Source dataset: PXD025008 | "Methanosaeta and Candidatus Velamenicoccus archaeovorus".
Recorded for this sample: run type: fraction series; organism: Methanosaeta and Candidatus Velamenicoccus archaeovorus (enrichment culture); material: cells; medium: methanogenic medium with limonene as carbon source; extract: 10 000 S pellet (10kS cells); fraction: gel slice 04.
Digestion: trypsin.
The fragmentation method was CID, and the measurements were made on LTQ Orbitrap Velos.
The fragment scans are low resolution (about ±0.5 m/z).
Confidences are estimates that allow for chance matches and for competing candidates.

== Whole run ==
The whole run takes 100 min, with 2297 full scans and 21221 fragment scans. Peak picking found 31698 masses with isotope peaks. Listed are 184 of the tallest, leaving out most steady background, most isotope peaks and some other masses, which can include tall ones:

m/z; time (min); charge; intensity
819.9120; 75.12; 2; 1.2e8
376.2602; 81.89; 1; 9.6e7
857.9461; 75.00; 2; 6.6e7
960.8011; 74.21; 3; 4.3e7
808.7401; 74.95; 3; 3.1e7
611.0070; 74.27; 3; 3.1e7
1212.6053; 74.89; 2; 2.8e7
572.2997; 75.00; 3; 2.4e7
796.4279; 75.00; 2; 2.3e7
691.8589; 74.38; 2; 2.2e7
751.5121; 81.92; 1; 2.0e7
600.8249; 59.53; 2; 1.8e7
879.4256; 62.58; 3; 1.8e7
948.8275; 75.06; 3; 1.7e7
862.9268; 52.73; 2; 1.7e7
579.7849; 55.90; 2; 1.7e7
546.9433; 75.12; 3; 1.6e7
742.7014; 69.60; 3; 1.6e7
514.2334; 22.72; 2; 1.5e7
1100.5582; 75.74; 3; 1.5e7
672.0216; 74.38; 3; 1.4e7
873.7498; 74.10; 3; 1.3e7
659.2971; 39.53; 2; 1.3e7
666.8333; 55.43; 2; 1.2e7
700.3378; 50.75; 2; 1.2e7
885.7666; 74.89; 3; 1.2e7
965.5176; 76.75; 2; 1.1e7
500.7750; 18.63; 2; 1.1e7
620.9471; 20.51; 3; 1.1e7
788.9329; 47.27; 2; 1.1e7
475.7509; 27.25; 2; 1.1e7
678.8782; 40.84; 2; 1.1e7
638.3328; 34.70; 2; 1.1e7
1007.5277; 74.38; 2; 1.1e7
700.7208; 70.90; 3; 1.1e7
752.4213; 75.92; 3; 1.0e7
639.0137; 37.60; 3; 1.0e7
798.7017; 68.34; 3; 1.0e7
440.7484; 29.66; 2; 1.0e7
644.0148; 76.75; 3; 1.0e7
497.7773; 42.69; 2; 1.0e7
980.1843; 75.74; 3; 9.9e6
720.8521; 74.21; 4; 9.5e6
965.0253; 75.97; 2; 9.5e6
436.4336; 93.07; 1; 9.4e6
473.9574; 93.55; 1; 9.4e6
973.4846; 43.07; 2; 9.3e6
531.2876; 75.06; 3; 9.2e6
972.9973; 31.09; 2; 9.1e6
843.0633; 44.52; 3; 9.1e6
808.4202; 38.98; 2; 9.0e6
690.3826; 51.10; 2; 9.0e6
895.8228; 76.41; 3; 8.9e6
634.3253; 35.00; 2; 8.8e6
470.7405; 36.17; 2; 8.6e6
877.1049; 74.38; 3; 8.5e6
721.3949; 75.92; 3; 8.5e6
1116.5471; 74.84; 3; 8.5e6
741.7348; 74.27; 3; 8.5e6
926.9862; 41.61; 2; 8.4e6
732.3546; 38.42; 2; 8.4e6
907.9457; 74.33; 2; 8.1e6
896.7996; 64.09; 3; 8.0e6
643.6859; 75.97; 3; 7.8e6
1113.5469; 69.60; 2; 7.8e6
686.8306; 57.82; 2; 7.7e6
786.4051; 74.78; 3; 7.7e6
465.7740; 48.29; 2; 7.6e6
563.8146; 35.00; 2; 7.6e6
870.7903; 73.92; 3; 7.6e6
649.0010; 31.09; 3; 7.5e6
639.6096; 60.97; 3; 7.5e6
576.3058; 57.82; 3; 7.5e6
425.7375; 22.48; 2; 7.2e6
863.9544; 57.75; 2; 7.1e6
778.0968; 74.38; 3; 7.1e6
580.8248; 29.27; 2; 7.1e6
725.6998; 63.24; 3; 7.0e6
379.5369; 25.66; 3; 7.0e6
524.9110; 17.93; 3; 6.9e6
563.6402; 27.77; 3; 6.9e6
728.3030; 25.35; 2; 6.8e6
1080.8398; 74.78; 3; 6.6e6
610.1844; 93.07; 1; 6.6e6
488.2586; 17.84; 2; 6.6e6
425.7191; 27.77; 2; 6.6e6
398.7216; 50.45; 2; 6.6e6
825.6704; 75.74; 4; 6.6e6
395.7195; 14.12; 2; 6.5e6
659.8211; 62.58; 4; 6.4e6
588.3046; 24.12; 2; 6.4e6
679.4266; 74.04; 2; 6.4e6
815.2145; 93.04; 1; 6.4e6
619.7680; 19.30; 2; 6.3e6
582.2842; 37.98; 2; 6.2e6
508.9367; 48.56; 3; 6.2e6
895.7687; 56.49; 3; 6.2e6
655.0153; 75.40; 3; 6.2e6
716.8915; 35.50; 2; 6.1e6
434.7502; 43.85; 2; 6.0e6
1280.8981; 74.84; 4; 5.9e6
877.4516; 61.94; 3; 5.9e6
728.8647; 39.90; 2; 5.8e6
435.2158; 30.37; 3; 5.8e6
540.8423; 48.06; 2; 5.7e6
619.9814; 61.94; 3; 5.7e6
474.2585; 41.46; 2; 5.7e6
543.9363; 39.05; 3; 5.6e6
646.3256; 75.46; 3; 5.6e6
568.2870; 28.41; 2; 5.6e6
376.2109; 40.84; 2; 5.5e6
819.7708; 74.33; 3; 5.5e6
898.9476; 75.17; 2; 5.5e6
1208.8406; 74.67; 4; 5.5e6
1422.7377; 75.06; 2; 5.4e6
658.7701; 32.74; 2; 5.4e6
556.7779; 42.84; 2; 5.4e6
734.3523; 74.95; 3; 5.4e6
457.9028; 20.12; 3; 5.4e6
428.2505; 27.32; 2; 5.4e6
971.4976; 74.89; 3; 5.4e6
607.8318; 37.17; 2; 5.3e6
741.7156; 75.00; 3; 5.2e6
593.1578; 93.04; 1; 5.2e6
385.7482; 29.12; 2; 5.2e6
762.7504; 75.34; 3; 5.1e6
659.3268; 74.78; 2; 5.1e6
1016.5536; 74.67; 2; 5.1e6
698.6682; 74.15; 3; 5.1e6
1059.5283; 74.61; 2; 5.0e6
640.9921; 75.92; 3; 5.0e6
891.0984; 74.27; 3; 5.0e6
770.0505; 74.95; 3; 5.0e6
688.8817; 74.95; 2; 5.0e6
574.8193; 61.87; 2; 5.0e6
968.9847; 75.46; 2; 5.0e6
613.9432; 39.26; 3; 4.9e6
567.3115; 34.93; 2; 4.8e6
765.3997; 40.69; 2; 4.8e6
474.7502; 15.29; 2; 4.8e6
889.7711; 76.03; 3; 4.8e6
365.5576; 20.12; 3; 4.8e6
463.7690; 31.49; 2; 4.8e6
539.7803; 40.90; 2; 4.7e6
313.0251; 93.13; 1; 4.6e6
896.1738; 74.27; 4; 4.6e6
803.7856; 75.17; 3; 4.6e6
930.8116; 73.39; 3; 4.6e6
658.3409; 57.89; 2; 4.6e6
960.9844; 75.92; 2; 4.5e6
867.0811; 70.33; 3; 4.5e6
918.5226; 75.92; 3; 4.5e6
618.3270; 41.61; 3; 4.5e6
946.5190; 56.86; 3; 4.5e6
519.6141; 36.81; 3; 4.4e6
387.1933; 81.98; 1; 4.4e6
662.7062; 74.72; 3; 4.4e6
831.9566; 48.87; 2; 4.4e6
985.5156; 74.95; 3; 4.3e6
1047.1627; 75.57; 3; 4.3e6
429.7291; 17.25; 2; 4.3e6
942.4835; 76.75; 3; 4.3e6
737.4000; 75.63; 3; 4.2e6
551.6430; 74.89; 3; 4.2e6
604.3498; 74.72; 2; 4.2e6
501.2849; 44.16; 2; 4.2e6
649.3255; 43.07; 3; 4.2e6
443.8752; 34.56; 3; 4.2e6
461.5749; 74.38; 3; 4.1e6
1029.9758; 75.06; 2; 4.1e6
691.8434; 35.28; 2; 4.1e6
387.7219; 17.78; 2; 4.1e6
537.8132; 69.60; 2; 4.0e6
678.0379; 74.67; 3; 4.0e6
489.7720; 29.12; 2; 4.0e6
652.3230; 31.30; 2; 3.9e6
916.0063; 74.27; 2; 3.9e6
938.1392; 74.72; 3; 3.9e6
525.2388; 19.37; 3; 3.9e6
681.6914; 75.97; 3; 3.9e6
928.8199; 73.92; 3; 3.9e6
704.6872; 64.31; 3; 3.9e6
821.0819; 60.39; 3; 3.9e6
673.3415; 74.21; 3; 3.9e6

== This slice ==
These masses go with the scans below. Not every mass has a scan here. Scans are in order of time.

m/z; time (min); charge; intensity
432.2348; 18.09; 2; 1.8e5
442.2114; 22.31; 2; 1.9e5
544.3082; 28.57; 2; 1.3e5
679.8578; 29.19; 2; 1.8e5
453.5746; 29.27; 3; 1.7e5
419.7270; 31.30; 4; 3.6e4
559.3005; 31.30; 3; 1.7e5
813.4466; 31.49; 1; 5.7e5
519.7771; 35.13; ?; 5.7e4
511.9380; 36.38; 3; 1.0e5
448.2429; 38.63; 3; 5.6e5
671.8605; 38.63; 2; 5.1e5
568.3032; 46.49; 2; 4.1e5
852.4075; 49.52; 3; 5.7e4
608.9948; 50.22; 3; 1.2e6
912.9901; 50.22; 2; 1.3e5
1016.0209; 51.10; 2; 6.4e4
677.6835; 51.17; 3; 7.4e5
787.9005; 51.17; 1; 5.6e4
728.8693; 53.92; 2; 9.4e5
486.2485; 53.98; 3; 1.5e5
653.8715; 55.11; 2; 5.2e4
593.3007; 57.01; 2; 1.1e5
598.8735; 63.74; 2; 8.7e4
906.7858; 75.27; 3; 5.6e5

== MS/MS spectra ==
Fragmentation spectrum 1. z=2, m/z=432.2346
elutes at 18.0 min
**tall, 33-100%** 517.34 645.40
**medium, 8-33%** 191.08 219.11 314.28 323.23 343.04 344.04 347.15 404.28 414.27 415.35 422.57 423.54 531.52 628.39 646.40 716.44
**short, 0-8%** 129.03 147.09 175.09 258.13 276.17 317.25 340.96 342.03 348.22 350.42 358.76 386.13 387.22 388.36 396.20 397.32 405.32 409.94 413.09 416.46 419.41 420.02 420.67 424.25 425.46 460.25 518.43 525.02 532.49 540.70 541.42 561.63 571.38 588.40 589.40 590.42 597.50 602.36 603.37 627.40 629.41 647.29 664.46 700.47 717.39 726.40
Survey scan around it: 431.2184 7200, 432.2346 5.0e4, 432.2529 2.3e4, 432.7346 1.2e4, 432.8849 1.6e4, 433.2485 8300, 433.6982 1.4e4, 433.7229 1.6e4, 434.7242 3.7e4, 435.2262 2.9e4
Potential peptides:
- FAQIQEK [99%]
Peak annotations: [(147.09, "y1"), (191.08, "a2"), (219.11, "b2"), (258.13, "y2-18"), (276.17, "y2"), (314.28, "y5-18^2"), (323.23, "y5^2"), (347.15, "b3"), (358.76, "y6^2"), (404.28, "y3"), (405.32, "y3 iso1"), (423.54, "parent-18^2"), (460.25, "b4"), (517.34, "y4"), (518.43, "y4 iso1"), (588.40, "b5"), (589.40, "b5 iso1"), (627.40, "y5-18"), (628.39, "y5-17"), (629.41, "y5-17 iso1"), (645.40, "y5"), (646.40, "y5 iso1"), (716.44, "y6"), (717.39, "b6")]

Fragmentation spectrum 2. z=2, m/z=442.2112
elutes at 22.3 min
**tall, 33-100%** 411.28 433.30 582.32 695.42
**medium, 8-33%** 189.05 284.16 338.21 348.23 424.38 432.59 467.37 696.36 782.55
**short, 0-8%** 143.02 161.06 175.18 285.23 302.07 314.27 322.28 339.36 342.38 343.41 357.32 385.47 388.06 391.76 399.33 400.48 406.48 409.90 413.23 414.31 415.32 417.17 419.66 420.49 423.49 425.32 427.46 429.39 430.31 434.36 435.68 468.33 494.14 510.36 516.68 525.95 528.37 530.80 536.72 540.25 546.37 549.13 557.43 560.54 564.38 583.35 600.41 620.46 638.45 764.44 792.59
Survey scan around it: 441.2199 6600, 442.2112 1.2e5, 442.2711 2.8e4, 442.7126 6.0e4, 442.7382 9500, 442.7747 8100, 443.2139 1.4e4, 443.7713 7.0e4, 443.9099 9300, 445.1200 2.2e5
Potential peptides:
- TSIDEYR [99%]
Peak annotations: [(161.06, "a2"), (175.18, "y1"), (189.05, "b2"), (284.16, "b3-18"), (302.07, "b3"), (338.21, "y2"), (348.23, "y5^2"), (391.76, "y6^2"), (417.17, "b4"), (433.30, "parent-18^2"), (467.37, "y3"), (468.33, "y3 iso1"), (528.37, "b5-18"), (546.37, "b5"), (582.32, "y4"), (583.35, "y4 iso1"), (695.42, "y5"), (696.36, "y5 iso1"), (764.44, "y6-18"), (782.55, "y6")]

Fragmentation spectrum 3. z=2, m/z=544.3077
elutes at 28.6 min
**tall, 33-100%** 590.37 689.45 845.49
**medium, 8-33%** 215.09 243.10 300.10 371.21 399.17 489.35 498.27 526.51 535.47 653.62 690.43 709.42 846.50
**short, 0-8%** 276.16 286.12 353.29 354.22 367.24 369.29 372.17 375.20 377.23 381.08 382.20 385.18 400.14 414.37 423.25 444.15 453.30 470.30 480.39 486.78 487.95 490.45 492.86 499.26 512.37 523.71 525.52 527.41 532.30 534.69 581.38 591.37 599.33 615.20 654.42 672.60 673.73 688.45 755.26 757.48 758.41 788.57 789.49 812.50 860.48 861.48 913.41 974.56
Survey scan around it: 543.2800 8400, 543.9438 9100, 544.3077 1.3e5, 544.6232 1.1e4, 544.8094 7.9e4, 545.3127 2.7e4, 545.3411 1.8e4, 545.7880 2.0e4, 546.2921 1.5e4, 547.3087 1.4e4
Potential peptides:
- LEGVVTNVTR [99%]
Peak annotations: [(215.09, "a2"), (243.10, "b2"), (276.16, "y2"), (300.10, "b3"), (371.21, "a4"), (375.20, "y3"), (399.17, "b4"), (400.14, "b4 iso1"), (470.30, "a5"), (480.39, "b5-18"), (487.95, "y9^2"), (489.35, "y4"), (490.45, "y4 iso1"), (498.27, "b5"), (499.26, "b5 iso1"), (535.47, "parent-18^2"), (590.37, "y5"), (591.37, "y5 iso1"), (599.33, "b6"), (689.45, "y6"), (690.43, "y6 iso1"), (788.57, "y7"), (789.49, "y7 iso1"), (812.50, "b8"), (845.49, "y8"), (846.50, "y8 iso1"), (913.41, "b9")]

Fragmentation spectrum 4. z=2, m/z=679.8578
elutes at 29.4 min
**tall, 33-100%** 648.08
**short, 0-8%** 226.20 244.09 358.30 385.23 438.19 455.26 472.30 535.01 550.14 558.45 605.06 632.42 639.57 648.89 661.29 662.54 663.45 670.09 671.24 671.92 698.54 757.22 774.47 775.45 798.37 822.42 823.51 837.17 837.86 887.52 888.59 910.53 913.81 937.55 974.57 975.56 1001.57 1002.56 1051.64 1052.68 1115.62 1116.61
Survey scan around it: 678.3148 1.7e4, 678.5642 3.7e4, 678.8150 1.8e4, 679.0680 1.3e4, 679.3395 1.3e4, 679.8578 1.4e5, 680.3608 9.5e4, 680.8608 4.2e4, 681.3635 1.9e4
Potential peptides:
- RLDM[+15.9949]ELINNPK [99%]
Peak annotations: [(244.09, "y2"), (358.30, "y3"), (385.23, "b3"), (472.30, "y4"), (661.29, "b5"), (774.47, "b6"), (775.45, "b6 iso1"), (887.52, "b7"), (888.59, "b7 iso1"), (974.57, "y8"), (975.56, "y8 iso1"), (1001.57, "b8"), (1002.56, "b8 iso1"), (1115.62, "b9"), (1116.61, "b9 iso1")]

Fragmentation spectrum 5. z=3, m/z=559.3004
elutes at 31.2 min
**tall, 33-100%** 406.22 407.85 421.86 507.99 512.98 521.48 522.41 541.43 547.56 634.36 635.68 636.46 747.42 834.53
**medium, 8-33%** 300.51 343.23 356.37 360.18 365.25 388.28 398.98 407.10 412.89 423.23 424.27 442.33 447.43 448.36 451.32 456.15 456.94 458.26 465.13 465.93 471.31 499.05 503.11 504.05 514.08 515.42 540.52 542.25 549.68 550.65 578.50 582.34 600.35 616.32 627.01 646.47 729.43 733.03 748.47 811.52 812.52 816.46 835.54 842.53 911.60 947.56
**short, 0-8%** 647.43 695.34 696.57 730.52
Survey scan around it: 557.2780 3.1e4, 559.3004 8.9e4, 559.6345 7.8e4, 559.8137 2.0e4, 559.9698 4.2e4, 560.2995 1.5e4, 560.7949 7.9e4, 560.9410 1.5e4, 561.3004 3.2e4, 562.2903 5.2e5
Potential peptides:
- ARDKEELSLIDGTTK [99%]
Peak annotations: [(343.23, "b3"), (365.25, "b6^2 or y7-18^2"), (388.28, "y4-18"), (406.22, "y4"), (407.10, "y4 iso1"), (412.89, "b7-18^2"), (421.86, "b7^2"), (471.31, "b4"), (512.98, "b9-18^2"), (521.48, "y5 or b9^2"), (578.50, "b10^2"), (582.34, "b5-18"), (600.35, "b5"), (627.01, "b11-18^2"), (634.36, "y6"), (635.68, "b11^2"), (729.43, "b6"), (730.52, "b6 iso1"), (747.42, "y7"), (748.47, "y7 iso1"), (834.53, "y8"), (835.54, "y8 iso1"), (842.53, "b7"), (947.56, "y9")]

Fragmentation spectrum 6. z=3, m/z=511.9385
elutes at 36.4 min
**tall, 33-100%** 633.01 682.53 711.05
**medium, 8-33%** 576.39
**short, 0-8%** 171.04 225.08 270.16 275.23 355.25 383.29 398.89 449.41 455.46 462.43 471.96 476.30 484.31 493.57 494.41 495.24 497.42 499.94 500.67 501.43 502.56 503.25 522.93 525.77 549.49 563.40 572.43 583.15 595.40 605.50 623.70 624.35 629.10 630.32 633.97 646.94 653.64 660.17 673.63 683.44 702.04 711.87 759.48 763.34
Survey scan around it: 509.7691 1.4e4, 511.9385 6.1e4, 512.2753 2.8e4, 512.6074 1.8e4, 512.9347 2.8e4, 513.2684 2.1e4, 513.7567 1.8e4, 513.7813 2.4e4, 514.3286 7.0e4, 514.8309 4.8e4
Potential peptides:
- IGVLTSSLDDEEKK [99%]
Peak annotations: [(270.16, "b3"), (455.46, "y12^3"), (525.77, "y9^2"), (576.39, "y10^2"), (633.01, "y11^2"), (682.53, "y12^2"), (711.05, "y13^2"), (763.34, "y6")]

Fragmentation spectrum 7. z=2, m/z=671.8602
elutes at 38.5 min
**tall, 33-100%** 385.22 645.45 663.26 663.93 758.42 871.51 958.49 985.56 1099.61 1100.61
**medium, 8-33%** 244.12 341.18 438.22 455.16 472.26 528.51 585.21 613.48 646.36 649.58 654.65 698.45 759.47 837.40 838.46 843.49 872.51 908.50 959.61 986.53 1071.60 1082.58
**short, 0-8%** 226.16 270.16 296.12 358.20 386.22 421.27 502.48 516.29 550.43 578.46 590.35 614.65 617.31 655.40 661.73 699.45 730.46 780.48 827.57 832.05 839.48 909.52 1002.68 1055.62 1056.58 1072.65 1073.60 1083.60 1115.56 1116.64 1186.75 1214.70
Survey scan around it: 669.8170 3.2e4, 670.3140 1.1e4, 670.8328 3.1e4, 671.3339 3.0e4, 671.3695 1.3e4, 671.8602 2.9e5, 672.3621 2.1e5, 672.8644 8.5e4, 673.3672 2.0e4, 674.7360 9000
Relative to scan 4, this peptide measures about 16.00 Da lighter. The peaks in common include scan 4's b3, y2, y3 and y4. Moved by the same mass: that scan's b5 to 645.45, b6 to 758.42, b7 to 871.51, b8 to 985.56, b9 to 1099.61.
Potential peptides:
- RLDMELINNPK [99%]
Peak annotations: [(226.16, "y2-18"), (244.12, "y2"), (270.16, "b2"), (341.18, "y3-17"), (358.20, "y3"), (385.22, "b3"), (386.22, "b3 iso1"), (455.16, "y4-17"), (472.26, "y4"), (516.29, "b4"), (528.51, "y9-18^2"), (617.31, "a5"), (645.45, "b5"), (646.36, "b5 iso1"), (663.26, "parent-18^2"), (698.45, "y6"), (699.45, "y6 iso1"), (730.46, "a6"), (758.42, "b6"), (759.47, "b6 iso1"), (827.57, "y7"), (843.49, "a7"), (871.51, "b7"), (872.51, "b7 iso1"), (958.49, "y8"), (959.61, "y8 iso1"), (985.56, "b8"), (986.53, "b8 iso1"), (1055.62, "y9-18"), (1071.60, "a9"), (1073.60, "y9"), (1082.58, "b9-17"), (1083.60, "b9-17 iso1"), (1099.61, "b9"), (1100.61, "b9 iso1"), (1186.75, "y10")]

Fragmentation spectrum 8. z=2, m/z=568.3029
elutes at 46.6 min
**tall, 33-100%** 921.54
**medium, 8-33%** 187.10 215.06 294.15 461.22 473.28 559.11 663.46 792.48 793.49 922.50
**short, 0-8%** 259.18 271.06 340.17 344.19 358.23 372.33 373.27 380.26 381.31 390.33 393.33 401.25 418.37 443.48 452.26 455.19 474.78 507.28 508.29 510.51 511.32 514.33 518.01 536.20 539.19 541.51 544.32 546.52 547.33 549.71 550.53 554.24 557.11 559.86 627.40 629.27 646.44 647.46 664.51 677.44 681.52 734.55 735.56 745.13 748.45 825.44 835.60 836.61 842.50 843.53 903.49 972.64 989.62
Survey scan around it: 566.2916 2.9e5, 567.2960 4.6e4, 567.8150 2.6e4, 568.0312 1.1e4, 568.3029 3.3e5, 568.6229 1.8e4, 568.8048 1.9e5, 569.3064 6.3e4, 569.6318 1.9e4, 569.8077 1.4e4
Potential peptides:
- TLEEVGNVFK [99%]
Peak annotations: [(187.10, "a2"), (215.06, "b2"), (294.15, "y2"), (344.19, "b3"), (393.33, "y3"), (455.19, "b4-18"), (461.22, "y8^2"), (473.28, "b4"), (507.28, "y4"), (508.29, "y4 iso1"), (544.32, "a5"), (547.33, "y5-17"), (554.24, "b5-18"), (559.11, "parent-18^2"), (629.27, "b6"), (646.44, "y6-17"), (663.46, "y6"), (664.51, "y6 iso1"), (792.48, "y7"), (793.49, "y7 iso1"), (825.44, "b8-17"), (842.50, "b8"), (843.53, "b8 iso1"), (903.49, "y8-18"), (921.54, "y8"), (922.50, "y8 iso1"), (989.62, "b9")]

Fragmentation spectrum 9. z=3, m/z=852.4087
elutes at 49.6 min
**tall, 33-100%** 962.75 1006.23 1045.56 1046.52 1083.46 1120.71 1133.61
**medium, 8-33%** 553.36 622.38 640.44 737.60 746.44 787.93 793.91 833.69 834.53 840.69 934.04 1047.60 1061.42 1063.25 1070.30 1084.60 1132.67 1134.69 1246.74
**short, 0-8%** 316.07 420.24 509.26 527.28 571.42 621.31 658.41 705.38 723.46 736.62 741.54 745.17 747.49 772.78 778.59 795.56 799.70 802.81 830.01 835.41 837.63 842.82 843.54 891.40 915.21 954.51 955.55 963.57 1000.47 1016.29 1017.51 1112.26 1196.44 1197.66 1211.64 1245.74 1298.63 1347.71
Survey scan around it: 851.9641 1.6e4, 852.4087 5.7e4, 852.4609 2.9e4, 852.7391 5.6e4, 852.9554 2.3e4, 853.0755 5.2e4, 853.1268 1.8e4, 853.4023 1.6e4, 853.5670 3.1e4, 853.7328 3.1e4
Potential peptides: no peptide assigned

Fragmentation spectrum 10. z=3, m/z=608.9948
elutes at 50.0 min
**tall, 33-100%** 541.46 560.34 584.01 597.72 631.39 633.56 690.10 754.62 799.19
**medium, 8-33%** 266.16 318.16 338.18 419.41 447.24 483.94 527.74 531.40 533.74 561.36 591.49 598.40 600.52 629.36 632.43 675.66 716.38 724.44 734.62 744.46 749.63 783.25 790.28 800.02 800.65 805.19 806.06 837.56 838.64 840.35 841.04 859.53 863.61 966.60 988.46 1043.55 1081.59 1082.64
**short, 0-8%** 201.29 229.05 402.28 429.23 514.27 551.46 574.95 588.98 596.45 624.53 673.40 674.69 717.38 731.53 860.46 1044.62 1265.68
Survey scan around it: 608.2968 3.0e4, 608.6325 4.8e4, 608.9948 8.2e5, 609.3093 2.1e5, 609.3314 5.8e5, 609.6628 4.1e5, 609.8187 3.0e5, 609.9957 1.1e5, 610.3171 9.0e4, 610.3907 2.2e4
Potential peptides:
- VEERPIIEDIAIEGNK [99%]
Peak annotations: [(201.29, "a2"), (229.05, "b2"), (318.16, "y3"), (419.41, "b7^2"), (429.23, "y4-18"), (447.24, "y4"), (483.94, "b8^2"), (514.27, "b4"), (541.46, "b9^2"), (551.46, "y10^2"), (560.34, "y5"), (561.36, "y5 iso1"), (588.98, "b10-18^2"), (597.72, "b10^2"), (624.53, "b11-18^2"), (631.39, "y6"), (632.43, "y6 iso1"), (633.56, "b11^2"), (690.10, "b12^2"), (724.44, "b6"), (734.62, "y13^2"), (744.46, "y7"), (754.62, "b13^2"), (783.25, "b14^2"), (799.19, "y14^2"), (837.56, "b7"), (838.64, "b7 iso1"), (840.35, "b15^2"), (859.53, "y8"), (860.46, "y8 iso1"), (863.61, "y15^2"), (966.60, "b8"), (988.46, "y9"), (1081.59, "b9"), (1082.64, "b9 iso1"), (1265.68, "b11")]

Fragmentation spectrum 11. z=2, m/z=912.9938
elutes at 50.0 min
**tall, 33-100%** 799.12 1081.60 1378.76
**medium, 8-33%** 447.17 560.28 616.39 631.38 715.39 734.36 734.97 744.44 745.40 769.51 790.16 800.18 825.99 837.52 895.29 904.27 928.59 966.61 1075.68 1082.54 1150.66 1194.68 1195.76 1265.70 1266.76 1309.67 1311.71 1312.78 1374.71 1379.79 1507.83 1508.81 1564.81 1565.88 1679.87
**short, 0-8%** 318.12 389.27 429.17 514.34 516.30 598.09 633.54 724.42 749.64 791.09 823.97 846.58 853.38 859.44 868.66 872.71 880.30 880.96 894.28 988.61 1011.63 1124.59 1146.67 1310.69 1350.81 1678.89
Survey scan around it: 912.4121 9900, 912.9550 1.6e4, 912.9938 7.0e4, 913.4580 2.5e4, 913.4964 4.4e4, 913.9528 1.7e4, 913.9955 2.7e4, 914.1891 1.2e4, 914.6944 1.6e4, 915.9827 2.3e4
Same neutral mass as scan 10, at another charge and at about the same time. Shared peaks include scan 10's y4, y5, y6, y7, y8, y9, y13^2 and y14^2.
Potential peptides:
- VEERPIIEDIAIEGNK [90%]
Peak annotations: [(318.12, "y3"), (429.17, "y4-18"), (447.17, "y4"), (514.34, "b4"), (560.28, "y5"), (631.38, "y6"), (633.54, "b11^2"), (724.42, "b6"), (734.36, "y13^2"), (744.44, "y7"), (745.40, "y7 iso1"), (790.16, "y14-18^2"), (799.12, "y14^2"), (837.52, "b7"), (859.44, "y8"), (904.27, "parent-18^2"), (966.61, "b8"), (988.61, "y9"), (1081.60, "b9"), (1082.54, "b9 iso1"), (1194.68, "b10"), (1195.76, "b10 iso1"), (1265.70, "b11"), (1266.76, "b11 iso1"), (1311.71, "y12"), (1312.78, "y12 iso1"), (1350.81, "a12"), (1378.76, "b12"), (1379.79, "b12 iso1"), (1507.83, "b13"), (1508.81, "b13 iso1"), (1564.81, "b14"), (1565.88, "b14 iso1"), (1678.89, "b15"), (1679.87, "b15 iso1")]

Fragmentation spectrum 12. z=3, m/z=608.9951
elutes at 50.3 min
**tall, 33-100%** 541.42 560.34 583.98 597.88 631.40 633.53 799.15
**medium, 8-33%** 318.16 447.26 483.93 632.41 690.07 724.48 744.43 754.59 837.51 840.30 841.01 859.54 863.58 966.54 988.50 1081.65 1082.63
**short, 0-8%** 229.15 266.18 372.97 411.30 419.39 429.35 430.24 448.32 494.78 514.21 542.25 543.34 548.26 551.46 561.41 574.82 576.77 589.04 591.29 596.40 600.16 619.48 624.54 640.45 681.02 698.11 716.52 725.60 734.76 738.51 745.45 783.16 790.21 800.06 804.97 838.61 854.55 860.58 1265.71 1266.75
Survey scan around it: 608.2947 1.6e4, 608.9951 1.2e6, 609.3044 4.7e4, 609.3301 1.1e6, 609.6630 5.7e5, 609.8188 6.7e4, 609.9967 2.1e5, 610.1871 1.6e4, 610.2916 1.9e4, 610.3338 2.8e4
Same precursor as scan 10 and at about the same time. The peaks in common include that scan's y5, y6, y7, y8, y9, y10^2, y14^2 and y15^2.
Potential peptides:
- VEERPIIEDIAIEGNK [99%]
Peak annotations: [(229.15, "b2"), (318.16, "y3"), (419.39, "b7^2"), (447.26, "y4"), (448.32, "y4 iso1"), (483.93, "b8^2"), (494.78, "y9^2"), (514.21, "b4"), (541.42, "b9^2"), (543.34, "y5-17"), (551.46, "y10^2"), (560.34, "y5"), (561.41, "y5 iso1"), (597.88, "b10^2"), (631.40, "y6"), (632.41, "y6 iso1"), (633.53, "b11^2"), (690.07, "b12^2"), (724.48, "b6"), (725.60, "b6 iso1"), (744.43, "y7"), (754.59, "b13^2"), (783.16, "b14^2"), (799.15, "y14^2"), (837.51, "b7"), (838.61, "b7 iso1"), (840.30, "b15^2"), (859.54, "y8"), (860.58, "y8 iso1"), (863.58, "y15^2"), (966.54, "b8"), (988.50, "y9"), (1081.65, "b9"), (1082.63, "b9 iso1"), (1265.71, "b11"), (1266.75, "b11 iso1")]

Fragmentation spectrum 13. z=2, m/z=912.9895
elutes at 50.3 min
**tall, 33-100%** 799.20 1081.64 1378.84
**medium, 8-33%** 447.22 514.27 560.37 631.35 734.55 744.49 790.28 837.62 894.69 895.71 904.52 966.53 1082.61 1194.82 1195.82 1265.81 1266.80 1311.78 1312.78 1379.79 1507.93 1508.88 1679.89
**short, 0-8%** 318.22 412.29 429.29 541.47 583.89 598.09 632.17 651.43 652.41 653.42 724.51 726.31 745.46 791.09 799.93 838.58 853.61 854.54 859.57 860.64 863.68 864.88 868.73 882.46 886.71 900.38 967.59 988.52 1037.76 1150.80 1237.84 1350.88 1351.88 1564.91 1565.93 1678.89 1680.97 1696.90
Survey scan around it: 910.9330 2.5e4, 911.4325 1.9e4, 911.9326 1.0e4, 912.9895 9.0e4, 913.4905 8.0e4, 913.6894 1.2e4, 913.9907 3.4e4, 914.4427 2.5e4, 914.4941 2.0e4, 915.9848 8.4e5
The same neutral mass as scan 12, at another charge and at about the same time. The peaks in common include that scan's y4, y5, y6, y7, y8, y9, y14^2 and y15^2.
Potential peptides:
- VEERPIIEDIAIEGNK [99%]
Peak annotations: [(318.22, "y3"), (429.29, "y4-18"), (447.22, "y4"), (514.27, "b4"), (560.37, "y5"), (631.35, "y6"), (632.17, "y6 iso1"), (724.51, "b6"), (734.55, "y13^2"), (744.49, "y7"), (745.46, "y7 iso1"), (790.28, "y14-18^2"), (799.20, "y14^2"), (837.62, "b7"), (838.58, "b7 iso1"), (859.57, "y8"), (860.64, "y8 iso1"), (863.68, "y15^2"), (966.53, "b8"), (967.59, "b8 iso1"), (988.52, "y9"), (1081.64, "b9"), (1082.61, "b9 iso1"), (1194.82, "b10"), (1195.82, "b10 iso1"), (1237.84, "a11"), (1265.81, "b11"), (1266.80, "b11 iso1"), (1311.78, "y12"), (1312.78, "y12 iso1"), (1350.88, "a12"), (1378.84, "b12"), (1379.79, "b12 iso1"), (1507.93, "b13"), (1508.88, "b13 iso1"), (1564.91, "b14"), (1565.93, "b14 iso1"), (1678.89, "b15")]

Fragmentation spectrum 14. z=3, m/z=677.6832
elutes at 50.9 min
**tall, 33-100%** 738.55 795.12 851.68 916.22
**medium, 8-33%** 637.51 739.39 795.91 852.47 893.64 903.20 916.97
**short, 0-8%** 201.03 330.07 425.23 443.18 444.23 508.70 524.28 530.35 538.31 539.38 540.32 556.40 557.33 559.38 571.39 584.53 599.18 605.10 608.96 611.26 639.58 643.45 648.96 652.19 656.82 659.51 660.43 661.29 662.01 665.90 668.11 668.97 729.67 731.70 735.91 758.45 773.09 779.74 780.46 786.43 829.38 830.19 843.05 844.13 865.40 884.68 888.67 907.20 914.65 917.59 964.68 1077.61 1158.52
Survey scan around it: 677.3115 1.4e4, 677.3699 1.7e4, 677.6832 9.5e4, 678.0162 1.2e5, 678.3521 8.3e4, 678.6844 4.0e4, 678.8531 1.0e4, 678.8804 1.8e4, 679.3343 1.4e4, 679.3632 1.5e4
Potential peptides:
- SLELIDSGVTGAINDDQKR [99%]
Peak annotations: [(201.03, "b2"), (330.07, "b3"), (443.18, "b4"), (444.23, "b4 iso1"), (538.31, "b5-18"), (556.40, "b5"), (557.33, "b5 iso1"), (559.38, "y10^2"), (608.96, "y11^2"), (637.51, "y12^2"), (738.55, "y14^2"), (795.12, "y15^2"), (851.68, "y16^2"), (916.22, "y17^2")]

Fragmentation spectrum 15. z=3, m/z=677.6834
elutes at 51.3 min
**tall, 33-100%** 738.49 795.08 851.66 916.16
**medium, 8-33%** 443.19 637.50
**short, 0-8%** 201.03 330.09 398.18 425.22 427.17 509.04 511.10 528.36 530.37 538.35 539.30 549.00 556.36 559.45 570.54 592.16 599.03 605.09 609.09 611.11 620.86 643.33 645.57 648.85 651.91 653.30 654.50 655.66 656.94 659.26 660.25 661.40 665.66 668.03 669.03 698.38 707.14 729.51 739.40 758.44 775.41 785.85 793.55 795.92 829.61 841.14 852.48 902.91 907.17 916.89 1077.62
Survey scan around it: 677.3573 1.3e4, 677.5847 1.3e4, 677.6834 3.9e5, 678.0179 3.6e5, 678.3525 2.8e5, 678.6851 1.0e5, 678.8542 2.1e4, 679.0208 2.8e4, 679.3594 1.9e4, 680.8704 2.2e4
The same precursor as scan 14 and at about the same time. Recurring here: that scan's b5, y10^2, y11^2, y12^2, y14^2, y15^2, y16^2 and y17^2.
Potential peptides:
- SLELIDSGVTGAINDDQKR [99%]
Peak annotations: [(201.03, "b2"), (330.09, "b3"), (443.19, "b4"), (509.04, "y9^2"), (530.37, "y15^3"), (538.35, "b5-18"), (556.36, "b5"), (559.45, "y10^2"), (609.09, "y11^2"), (611.11, "y17^3"), (637.50, "y12^2"), (738.49, "y14^2"), (795.08, "y15^2"), (851.66, "y16^2"), (916.16, "y17^2")]

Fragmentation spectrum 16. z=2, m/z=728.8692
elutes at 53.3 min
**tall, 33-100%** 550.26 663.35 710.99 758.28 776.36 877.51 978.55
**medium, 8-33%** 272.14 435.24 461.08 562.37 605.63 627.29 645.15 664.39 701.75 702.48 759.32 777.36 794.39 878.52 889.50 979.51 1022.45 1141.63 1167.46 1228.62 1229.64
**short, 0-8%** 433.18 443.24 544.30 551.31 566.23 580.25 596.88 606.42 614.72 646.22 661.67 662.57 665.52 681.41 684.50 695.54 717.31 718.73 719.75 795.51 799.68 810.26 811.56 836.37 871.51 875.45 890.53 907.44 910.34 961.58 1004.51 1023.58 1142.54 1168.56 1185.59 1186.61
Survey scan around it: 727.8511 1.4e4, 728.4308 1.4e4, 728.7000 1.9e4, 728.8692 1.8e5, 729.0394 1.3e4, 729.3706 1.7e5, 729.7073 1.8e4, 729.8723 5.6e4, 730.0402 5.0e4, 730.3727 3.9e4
Potential peptides:
- EVSYTTIIDYPR [99%]
Peak annotations: [(272.14, "y2"), (435.24, "y3"), (461.08, "b4-18"), (550.26, "y4"), (551.31, "y4 iso1"), (562.37, "b5-18 or y9-18^2"), (580.25, "b5"), (663.35, "y5"), (681.41, "b6"), (776.36, "y6"), (777.36, "y6 iso1"), (794.39, "b7"), (795.51, "b7 iso1"), (877.51, "y7"), (878.52, "y7 iso1"), (889.50, "b8-18"), (890.53, "b8-18 iso1"), (907.44, "b8"), (961.58, "y8-17"), (978.55, "y8"), (979.51, "y8 iso1"), (1004.51, "b9-18"), (1022.45, "b9"), (1023.58, "b9 iso1"), (1141.63, "y9"), (1142.54, "y9 iso1"), (1167.46, "b10-18"), (1168.56, "b10-18 iso1"), (1185.59, "b10"), (1186.61, "b10 iso1"), (1228.62, "y10"), (1229.64, "y10 iso1")]

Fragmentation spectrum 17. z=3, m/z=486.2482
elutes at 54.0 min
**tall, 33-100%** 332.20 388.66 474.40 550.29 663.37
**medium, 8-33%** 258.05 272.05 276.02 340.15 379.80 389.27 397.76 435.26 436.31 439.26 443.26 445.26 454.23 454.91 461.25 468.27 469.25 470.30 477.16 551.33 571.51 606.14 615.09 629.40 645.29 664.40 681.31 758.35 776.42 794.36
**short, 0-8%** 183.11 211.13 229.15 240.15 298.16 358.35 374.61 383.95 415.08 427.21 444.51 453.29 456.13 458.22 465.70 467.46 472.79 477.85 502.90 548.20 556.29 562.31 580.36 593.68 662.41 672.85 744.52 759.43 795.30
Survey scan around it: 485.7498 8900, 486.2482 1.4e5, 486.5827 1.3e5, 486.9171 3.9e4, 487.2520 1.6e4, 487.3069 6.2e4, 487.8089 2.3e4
Same neutral mass as scan 16, in a different charge state. Shared peaks include scan 16's b5, b6, b7, y2, y3, y4, y5 and y6.
Potential peptides:
- EVSYTTIIDYPR [99%]
Peak annotations: [(211.13, "b2-18"), (229.15, "b2"), (272.05, "y2"), (298.16, "b3-18"), (332.20, "b6-18^2 or y5^2"), (388.66, "y6^2 or b7-18^2"), (397.76, "b7^2"), (435.26, "y3"), (436.31, "y3 iso1"), (439.26, "y7^2"), (445.26, "b8-18^2"), (454.23, "b8^2"), (461.25, "b4-18"), (550.29, "y4"), (551.33, "y4 iso1"), (571.51, "y9^2"), (580.36, "b5"), (615.09, "y10^2"), (645.29, "y5-18"), (663.37, "y5"), (681.31, "b6"), (776.42, "y6"), (794.36, "b7"), (795.30, "b7 iso1")]

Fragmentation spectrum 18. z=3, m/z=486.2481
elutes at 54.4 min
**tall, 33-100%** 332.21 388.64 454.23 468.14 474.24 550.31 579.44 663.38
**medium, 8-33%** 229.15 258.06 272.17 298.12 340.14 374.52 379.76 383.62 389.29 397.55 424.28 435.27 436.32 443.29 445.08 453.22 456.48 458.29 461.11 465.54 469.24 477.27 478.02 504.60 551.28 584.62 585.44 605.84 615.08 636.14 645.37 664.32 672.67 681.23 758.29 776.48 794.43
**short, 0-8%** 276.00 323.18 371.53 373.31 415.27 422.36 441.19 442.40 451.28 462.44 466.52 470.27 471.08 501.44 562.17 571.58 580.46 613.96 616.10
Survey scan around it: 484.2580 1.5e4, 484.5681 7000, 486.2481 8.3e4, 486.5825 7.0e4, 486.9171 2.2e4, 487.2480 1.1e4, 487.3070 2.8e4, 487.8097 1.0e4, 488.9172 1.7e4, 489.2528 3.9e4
The same precursor as scan 17 and at about the same time. The peaks in common include that scan's b8^2, y2, y3, y4, y5, y6, y9^2 and y10^2.
Potential peptides:
- EVSYTTIIDYPR [99%]
Peak annotations: [(229.15, "b2"), (272.17, "y2"), (298.12, "b3-18"), (332.21, "b6-18^2 or y5^2"), (388.64, "y6^2 or b7-18^2"), (435.27, "y3"), (436.32, "y3 iso1"), (451.28, "a4"), (454.23, "b8^2"), (550.31, "y4"), (551.28, "y4 iso1"), (571.58, "y9^2"), (615.08, "y10^2"), (645.37, "y5-18"), (663.38, "y5"), (776.48, "y6"), (794.43, "b7")]

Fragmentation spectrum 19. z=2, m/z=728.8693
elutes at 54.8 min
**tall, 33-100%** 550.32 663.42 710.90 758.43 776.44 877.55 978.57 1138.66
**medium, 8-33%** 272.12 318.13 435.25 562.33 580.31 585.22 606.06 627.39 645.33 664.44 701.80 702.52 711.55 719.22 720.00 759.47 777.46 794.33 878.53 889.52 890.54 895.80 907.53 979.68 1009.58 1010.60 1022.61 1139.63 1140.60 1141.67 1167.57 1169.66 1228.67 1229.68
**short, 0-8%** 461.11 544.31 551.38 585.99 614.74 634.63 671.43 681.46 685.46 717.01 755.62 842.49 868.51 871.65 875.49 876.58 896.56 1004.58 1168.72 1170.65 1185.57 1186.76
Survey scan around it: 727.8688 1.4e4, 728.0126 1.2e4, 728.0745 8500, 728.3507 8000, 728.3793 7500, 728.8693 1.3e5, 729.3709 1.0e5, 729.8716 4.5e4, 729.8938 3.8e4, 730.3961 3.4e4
The same precursor as scan 16. Shared peaks include that scan's y3, y4, y5, y6, y7, y8, y9 and y10.
Potential peptides:
- EVSYTTIIDYPR [99%]
Peak annotations: [(272.12, "y2"), (435.25, "y3"), (461.11, "b4-18"), (550.32, "y4"), (551.38, "y4 iso1"), (562.33, "b5-18"), (580.31, "b5"), (645.33, "y5-18"), (663.42, "y5"), (681.46, "b6"), (776.44, "y6"), (777.46, "y6 iso1"), (794.33, "b7"), (877.55, "y7"), (878.53, "y7 iso1"), (889.52, "b8-18"), (890.54, "b8-18 iso1"), (907.53, "b8"), (978.57, "y8"), (979.68, "y8 iso1"), (1004.58, "b9-18"), (1022.61, "b9"), (1141.67, "y9"), (1167.57, "b10-18"), (1168.72, "b10-18 iso1"), (1185.57, "b10"), (1186.76, "b10 iso1"), (1228.67, "y10"), (1229.68, "y10 iso1")]

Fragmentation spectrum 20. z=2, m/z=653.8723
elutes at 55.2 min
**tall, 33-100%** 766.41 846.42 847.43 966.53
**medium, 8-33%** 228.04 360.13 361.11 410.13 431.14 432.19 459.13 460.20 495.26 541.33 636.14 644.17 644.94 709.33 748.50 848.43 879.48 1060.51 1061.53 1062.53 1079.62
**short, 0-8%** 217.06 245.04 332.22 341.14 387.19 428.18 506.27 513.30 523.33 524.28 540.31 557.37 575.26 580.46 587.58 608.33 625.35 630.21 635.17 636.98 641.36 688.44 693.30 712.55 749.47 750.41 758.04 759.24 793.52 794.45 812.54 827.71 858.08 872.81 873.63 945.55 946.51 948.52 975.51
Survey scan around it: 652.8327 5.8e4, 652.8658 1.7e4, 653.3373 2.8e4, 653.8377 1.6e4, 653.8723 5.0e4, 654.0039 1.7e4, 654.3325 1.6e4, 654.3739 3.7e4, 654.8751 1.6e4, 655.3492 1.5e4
Potential peptides:
- LNISLGTLYNAK [99%]
Peak annotations: [(228.04, "b2"), (332.22, "y3"), (341.14, "b3"), (410.13, "b4-18"), (428.18, "b4"), (495.26, "y4"), (513.30, "a5"), (523.33, "b5-18"), (540.31, "y10^2"), (541.33, "b5"), (580.46, "b6-18"), (608.33, "y5"), (644.94, "parent-18^2"), (709.33, "y6"), (766.41, "y7"), (794.45, "b8-18"), (812.54, "b8"), (879.48, "y8"), (948.52, "y9-18"), (966.53, "y9"), (975.51, "b9"), (1061.53, "y10-18 or a10"), (1079.62, "y10")]

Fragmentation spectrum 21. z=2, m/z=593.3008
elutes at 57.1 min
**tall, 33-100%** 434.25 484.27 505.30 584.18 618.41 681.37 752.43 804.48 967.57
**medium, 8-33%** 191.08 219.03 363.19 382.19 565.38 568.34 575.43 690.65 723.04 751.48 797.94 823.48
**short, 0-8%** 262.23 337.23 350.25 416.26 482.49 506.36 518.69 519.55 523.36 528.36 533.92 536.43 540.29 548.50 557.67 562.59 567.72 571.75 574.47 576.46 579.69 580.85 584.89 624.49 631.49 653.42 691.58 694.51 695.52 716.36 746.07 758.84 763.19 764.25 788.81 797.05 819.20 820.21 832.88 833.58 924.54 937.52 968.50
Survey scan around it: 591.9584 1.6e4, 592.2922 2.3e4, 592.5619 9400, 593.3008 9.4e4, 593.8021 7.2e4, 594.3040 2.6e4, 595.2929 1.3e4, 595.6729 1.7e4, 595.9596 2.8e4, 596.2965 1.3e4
Potential peptides:
- AFYWLAATDK [99%]
Peak annotations: [(191.08, "a2"), (219.03, "b2"), (262.23, "y2"), (363.19, "y3"), (382.19, "b3"), (416.26, "y4-18"), (434.25, "y4"), (484.27, "y8^2"), (505.30, "y5"), (506.36, "y5 iso1"), (540.29, "a4"), (568.34, "b4"), (584.18, "parent-18^2"), (618.41, "y6"), (653.42, "a5"), (681.37, "b5"), (752.43, "b6"), (804.48, "y7"), (823.48, "b7"), (924.54, "b8"), (967.57, "y8"), (968.50, "y8 iso1")]

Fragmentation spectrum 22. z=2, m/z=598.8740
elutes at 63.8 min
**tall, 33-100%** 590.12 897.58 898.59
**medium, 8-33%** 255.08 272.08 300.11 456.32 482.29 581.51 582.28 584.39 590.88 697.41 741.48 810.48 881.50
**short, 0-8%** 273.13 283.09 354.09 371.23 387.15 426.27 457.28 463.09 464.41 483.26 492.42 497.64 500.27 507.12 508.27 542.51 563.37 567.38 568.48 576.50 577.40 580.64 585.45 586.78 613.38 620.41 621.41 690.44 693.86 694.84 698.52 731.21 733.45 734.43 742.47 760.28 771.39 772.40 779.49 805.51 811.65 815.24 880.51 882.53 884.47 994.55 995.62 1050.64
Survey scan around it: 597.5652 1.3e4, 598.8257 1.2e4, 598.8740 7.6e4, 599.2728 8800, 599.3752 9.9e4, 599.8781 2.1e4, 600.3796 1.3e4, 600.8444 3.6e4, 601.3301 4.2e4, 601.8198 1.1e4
Potential peptides:
- WISLIQPVLK [99%]
Peak annotations: [(272.08, "a2"), (300.11, "b2"), (387.15, "b3"), (456.32, "y4"), (457.28, "y4 iso1"), (482.29, "b4-18"), (483.26, "b4-18 iso1"), (500.27, "b4"), (567.38, "y5-17"), (584.39, "y5"), (590.12, "parent-18^2"), (613.38, "b5"), (697.41, "y6"), (698.52, "y6 iso1"), (741.48, "b6"), (742.47, "b6 iso1"), (810.48, "y7"), (811.65, "y7 iso1"), (880.51, "y8-17"), (897.58, "y8"), (898.59, "y8 iso1"), (1050.64, "b9")]

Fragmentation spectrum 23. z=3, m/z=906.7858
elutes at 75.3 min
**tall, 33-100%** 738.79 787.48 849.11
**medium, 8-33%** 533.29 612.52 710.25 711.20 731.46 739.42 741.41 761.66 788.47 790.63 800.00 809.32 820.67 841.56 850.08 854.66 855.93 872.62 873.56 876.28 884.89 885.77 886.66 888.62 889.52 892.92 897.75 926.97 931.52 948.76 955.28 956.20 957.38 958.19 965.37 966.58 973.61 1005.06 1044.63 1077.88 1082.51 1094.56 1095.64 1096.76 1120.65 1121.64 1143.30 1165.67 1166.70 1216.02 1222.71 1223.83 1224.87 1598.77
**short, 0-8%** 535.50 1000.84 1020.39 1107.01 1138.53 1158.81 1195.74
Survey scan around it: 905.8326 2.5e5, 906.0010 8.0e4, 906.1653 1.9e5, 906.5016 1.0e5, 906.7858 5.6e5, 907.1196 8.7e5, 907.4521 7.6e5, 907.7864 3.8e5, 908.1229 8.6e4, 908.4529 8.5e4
Potential peptides:
- GNVYVGEAEYDASSGVFSVPLAFALR [90%]
Peak annotations: [(533.29, "b5"), (741.41, "b15-18^2"), (761.66, "y15^2"), (787.48, "y7"), (788.47, "y7 iso1"), (800.00, "b16^2"), (873.56, "b17^2"), (886.66, "y8"), (965.37, "y18^2"), (966.58, "b19^2"), (973.61, "y9"), (1000.84, "y19^2"), (1082.51, "b10"), (1107.01, "b22^2"), (1120.65, "y10"), (1121.64, "y10 iso1"), (1143.30, "y22^2"), (1598.77, "b16")]

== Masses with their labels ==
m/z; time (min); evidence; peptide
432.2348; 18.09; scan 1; FAQIQEK
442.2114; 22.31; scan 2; TSIDEYR
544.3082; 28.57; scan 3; LEGVVTNVTR
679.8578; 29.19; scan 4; RLDM[+15.9949]ELINNPK
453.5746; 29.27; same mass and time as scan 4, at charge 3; RLDM[+15.9949]ELINNPK
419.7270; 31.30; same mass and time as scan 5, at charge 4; ARDKEELSLIDGTTK
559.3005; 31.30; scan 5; ARDKEELSLIDGTTK
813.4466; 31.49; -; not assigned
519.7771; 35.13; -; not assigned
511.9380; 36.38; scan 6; IGVLTSSLDDEEKK
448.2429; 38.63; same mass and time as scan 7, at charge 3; RLDMELINNPK
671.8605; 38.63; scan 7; RLDMELINNPK
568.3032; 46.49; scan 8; TLEEVGNVFK
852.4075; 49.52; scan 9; not assigned
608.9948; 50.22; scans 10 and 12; VEERPIIEDIAIEGNK
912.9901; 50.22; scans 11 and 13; VEERPIIEDIAIEGNK
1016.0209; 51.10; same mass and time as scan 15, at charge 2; SLELIDSGVTGAINDDQKR
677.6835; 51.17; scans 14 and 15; SLELIDSGVTGAINDDQKR
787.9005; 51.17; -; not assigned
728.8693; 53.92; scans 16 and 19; EVSYTTIIDYPR
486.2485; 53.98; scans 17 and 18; EVSYTTIIDYPR
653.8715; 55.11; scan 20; LNISLGTLYNAK
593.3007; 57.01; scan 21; AFYWLAATDK
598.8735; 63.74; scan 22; WISLIQPVLK
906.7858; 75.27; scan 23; GNVYVGEAEYDASSGVFSVPLAFALR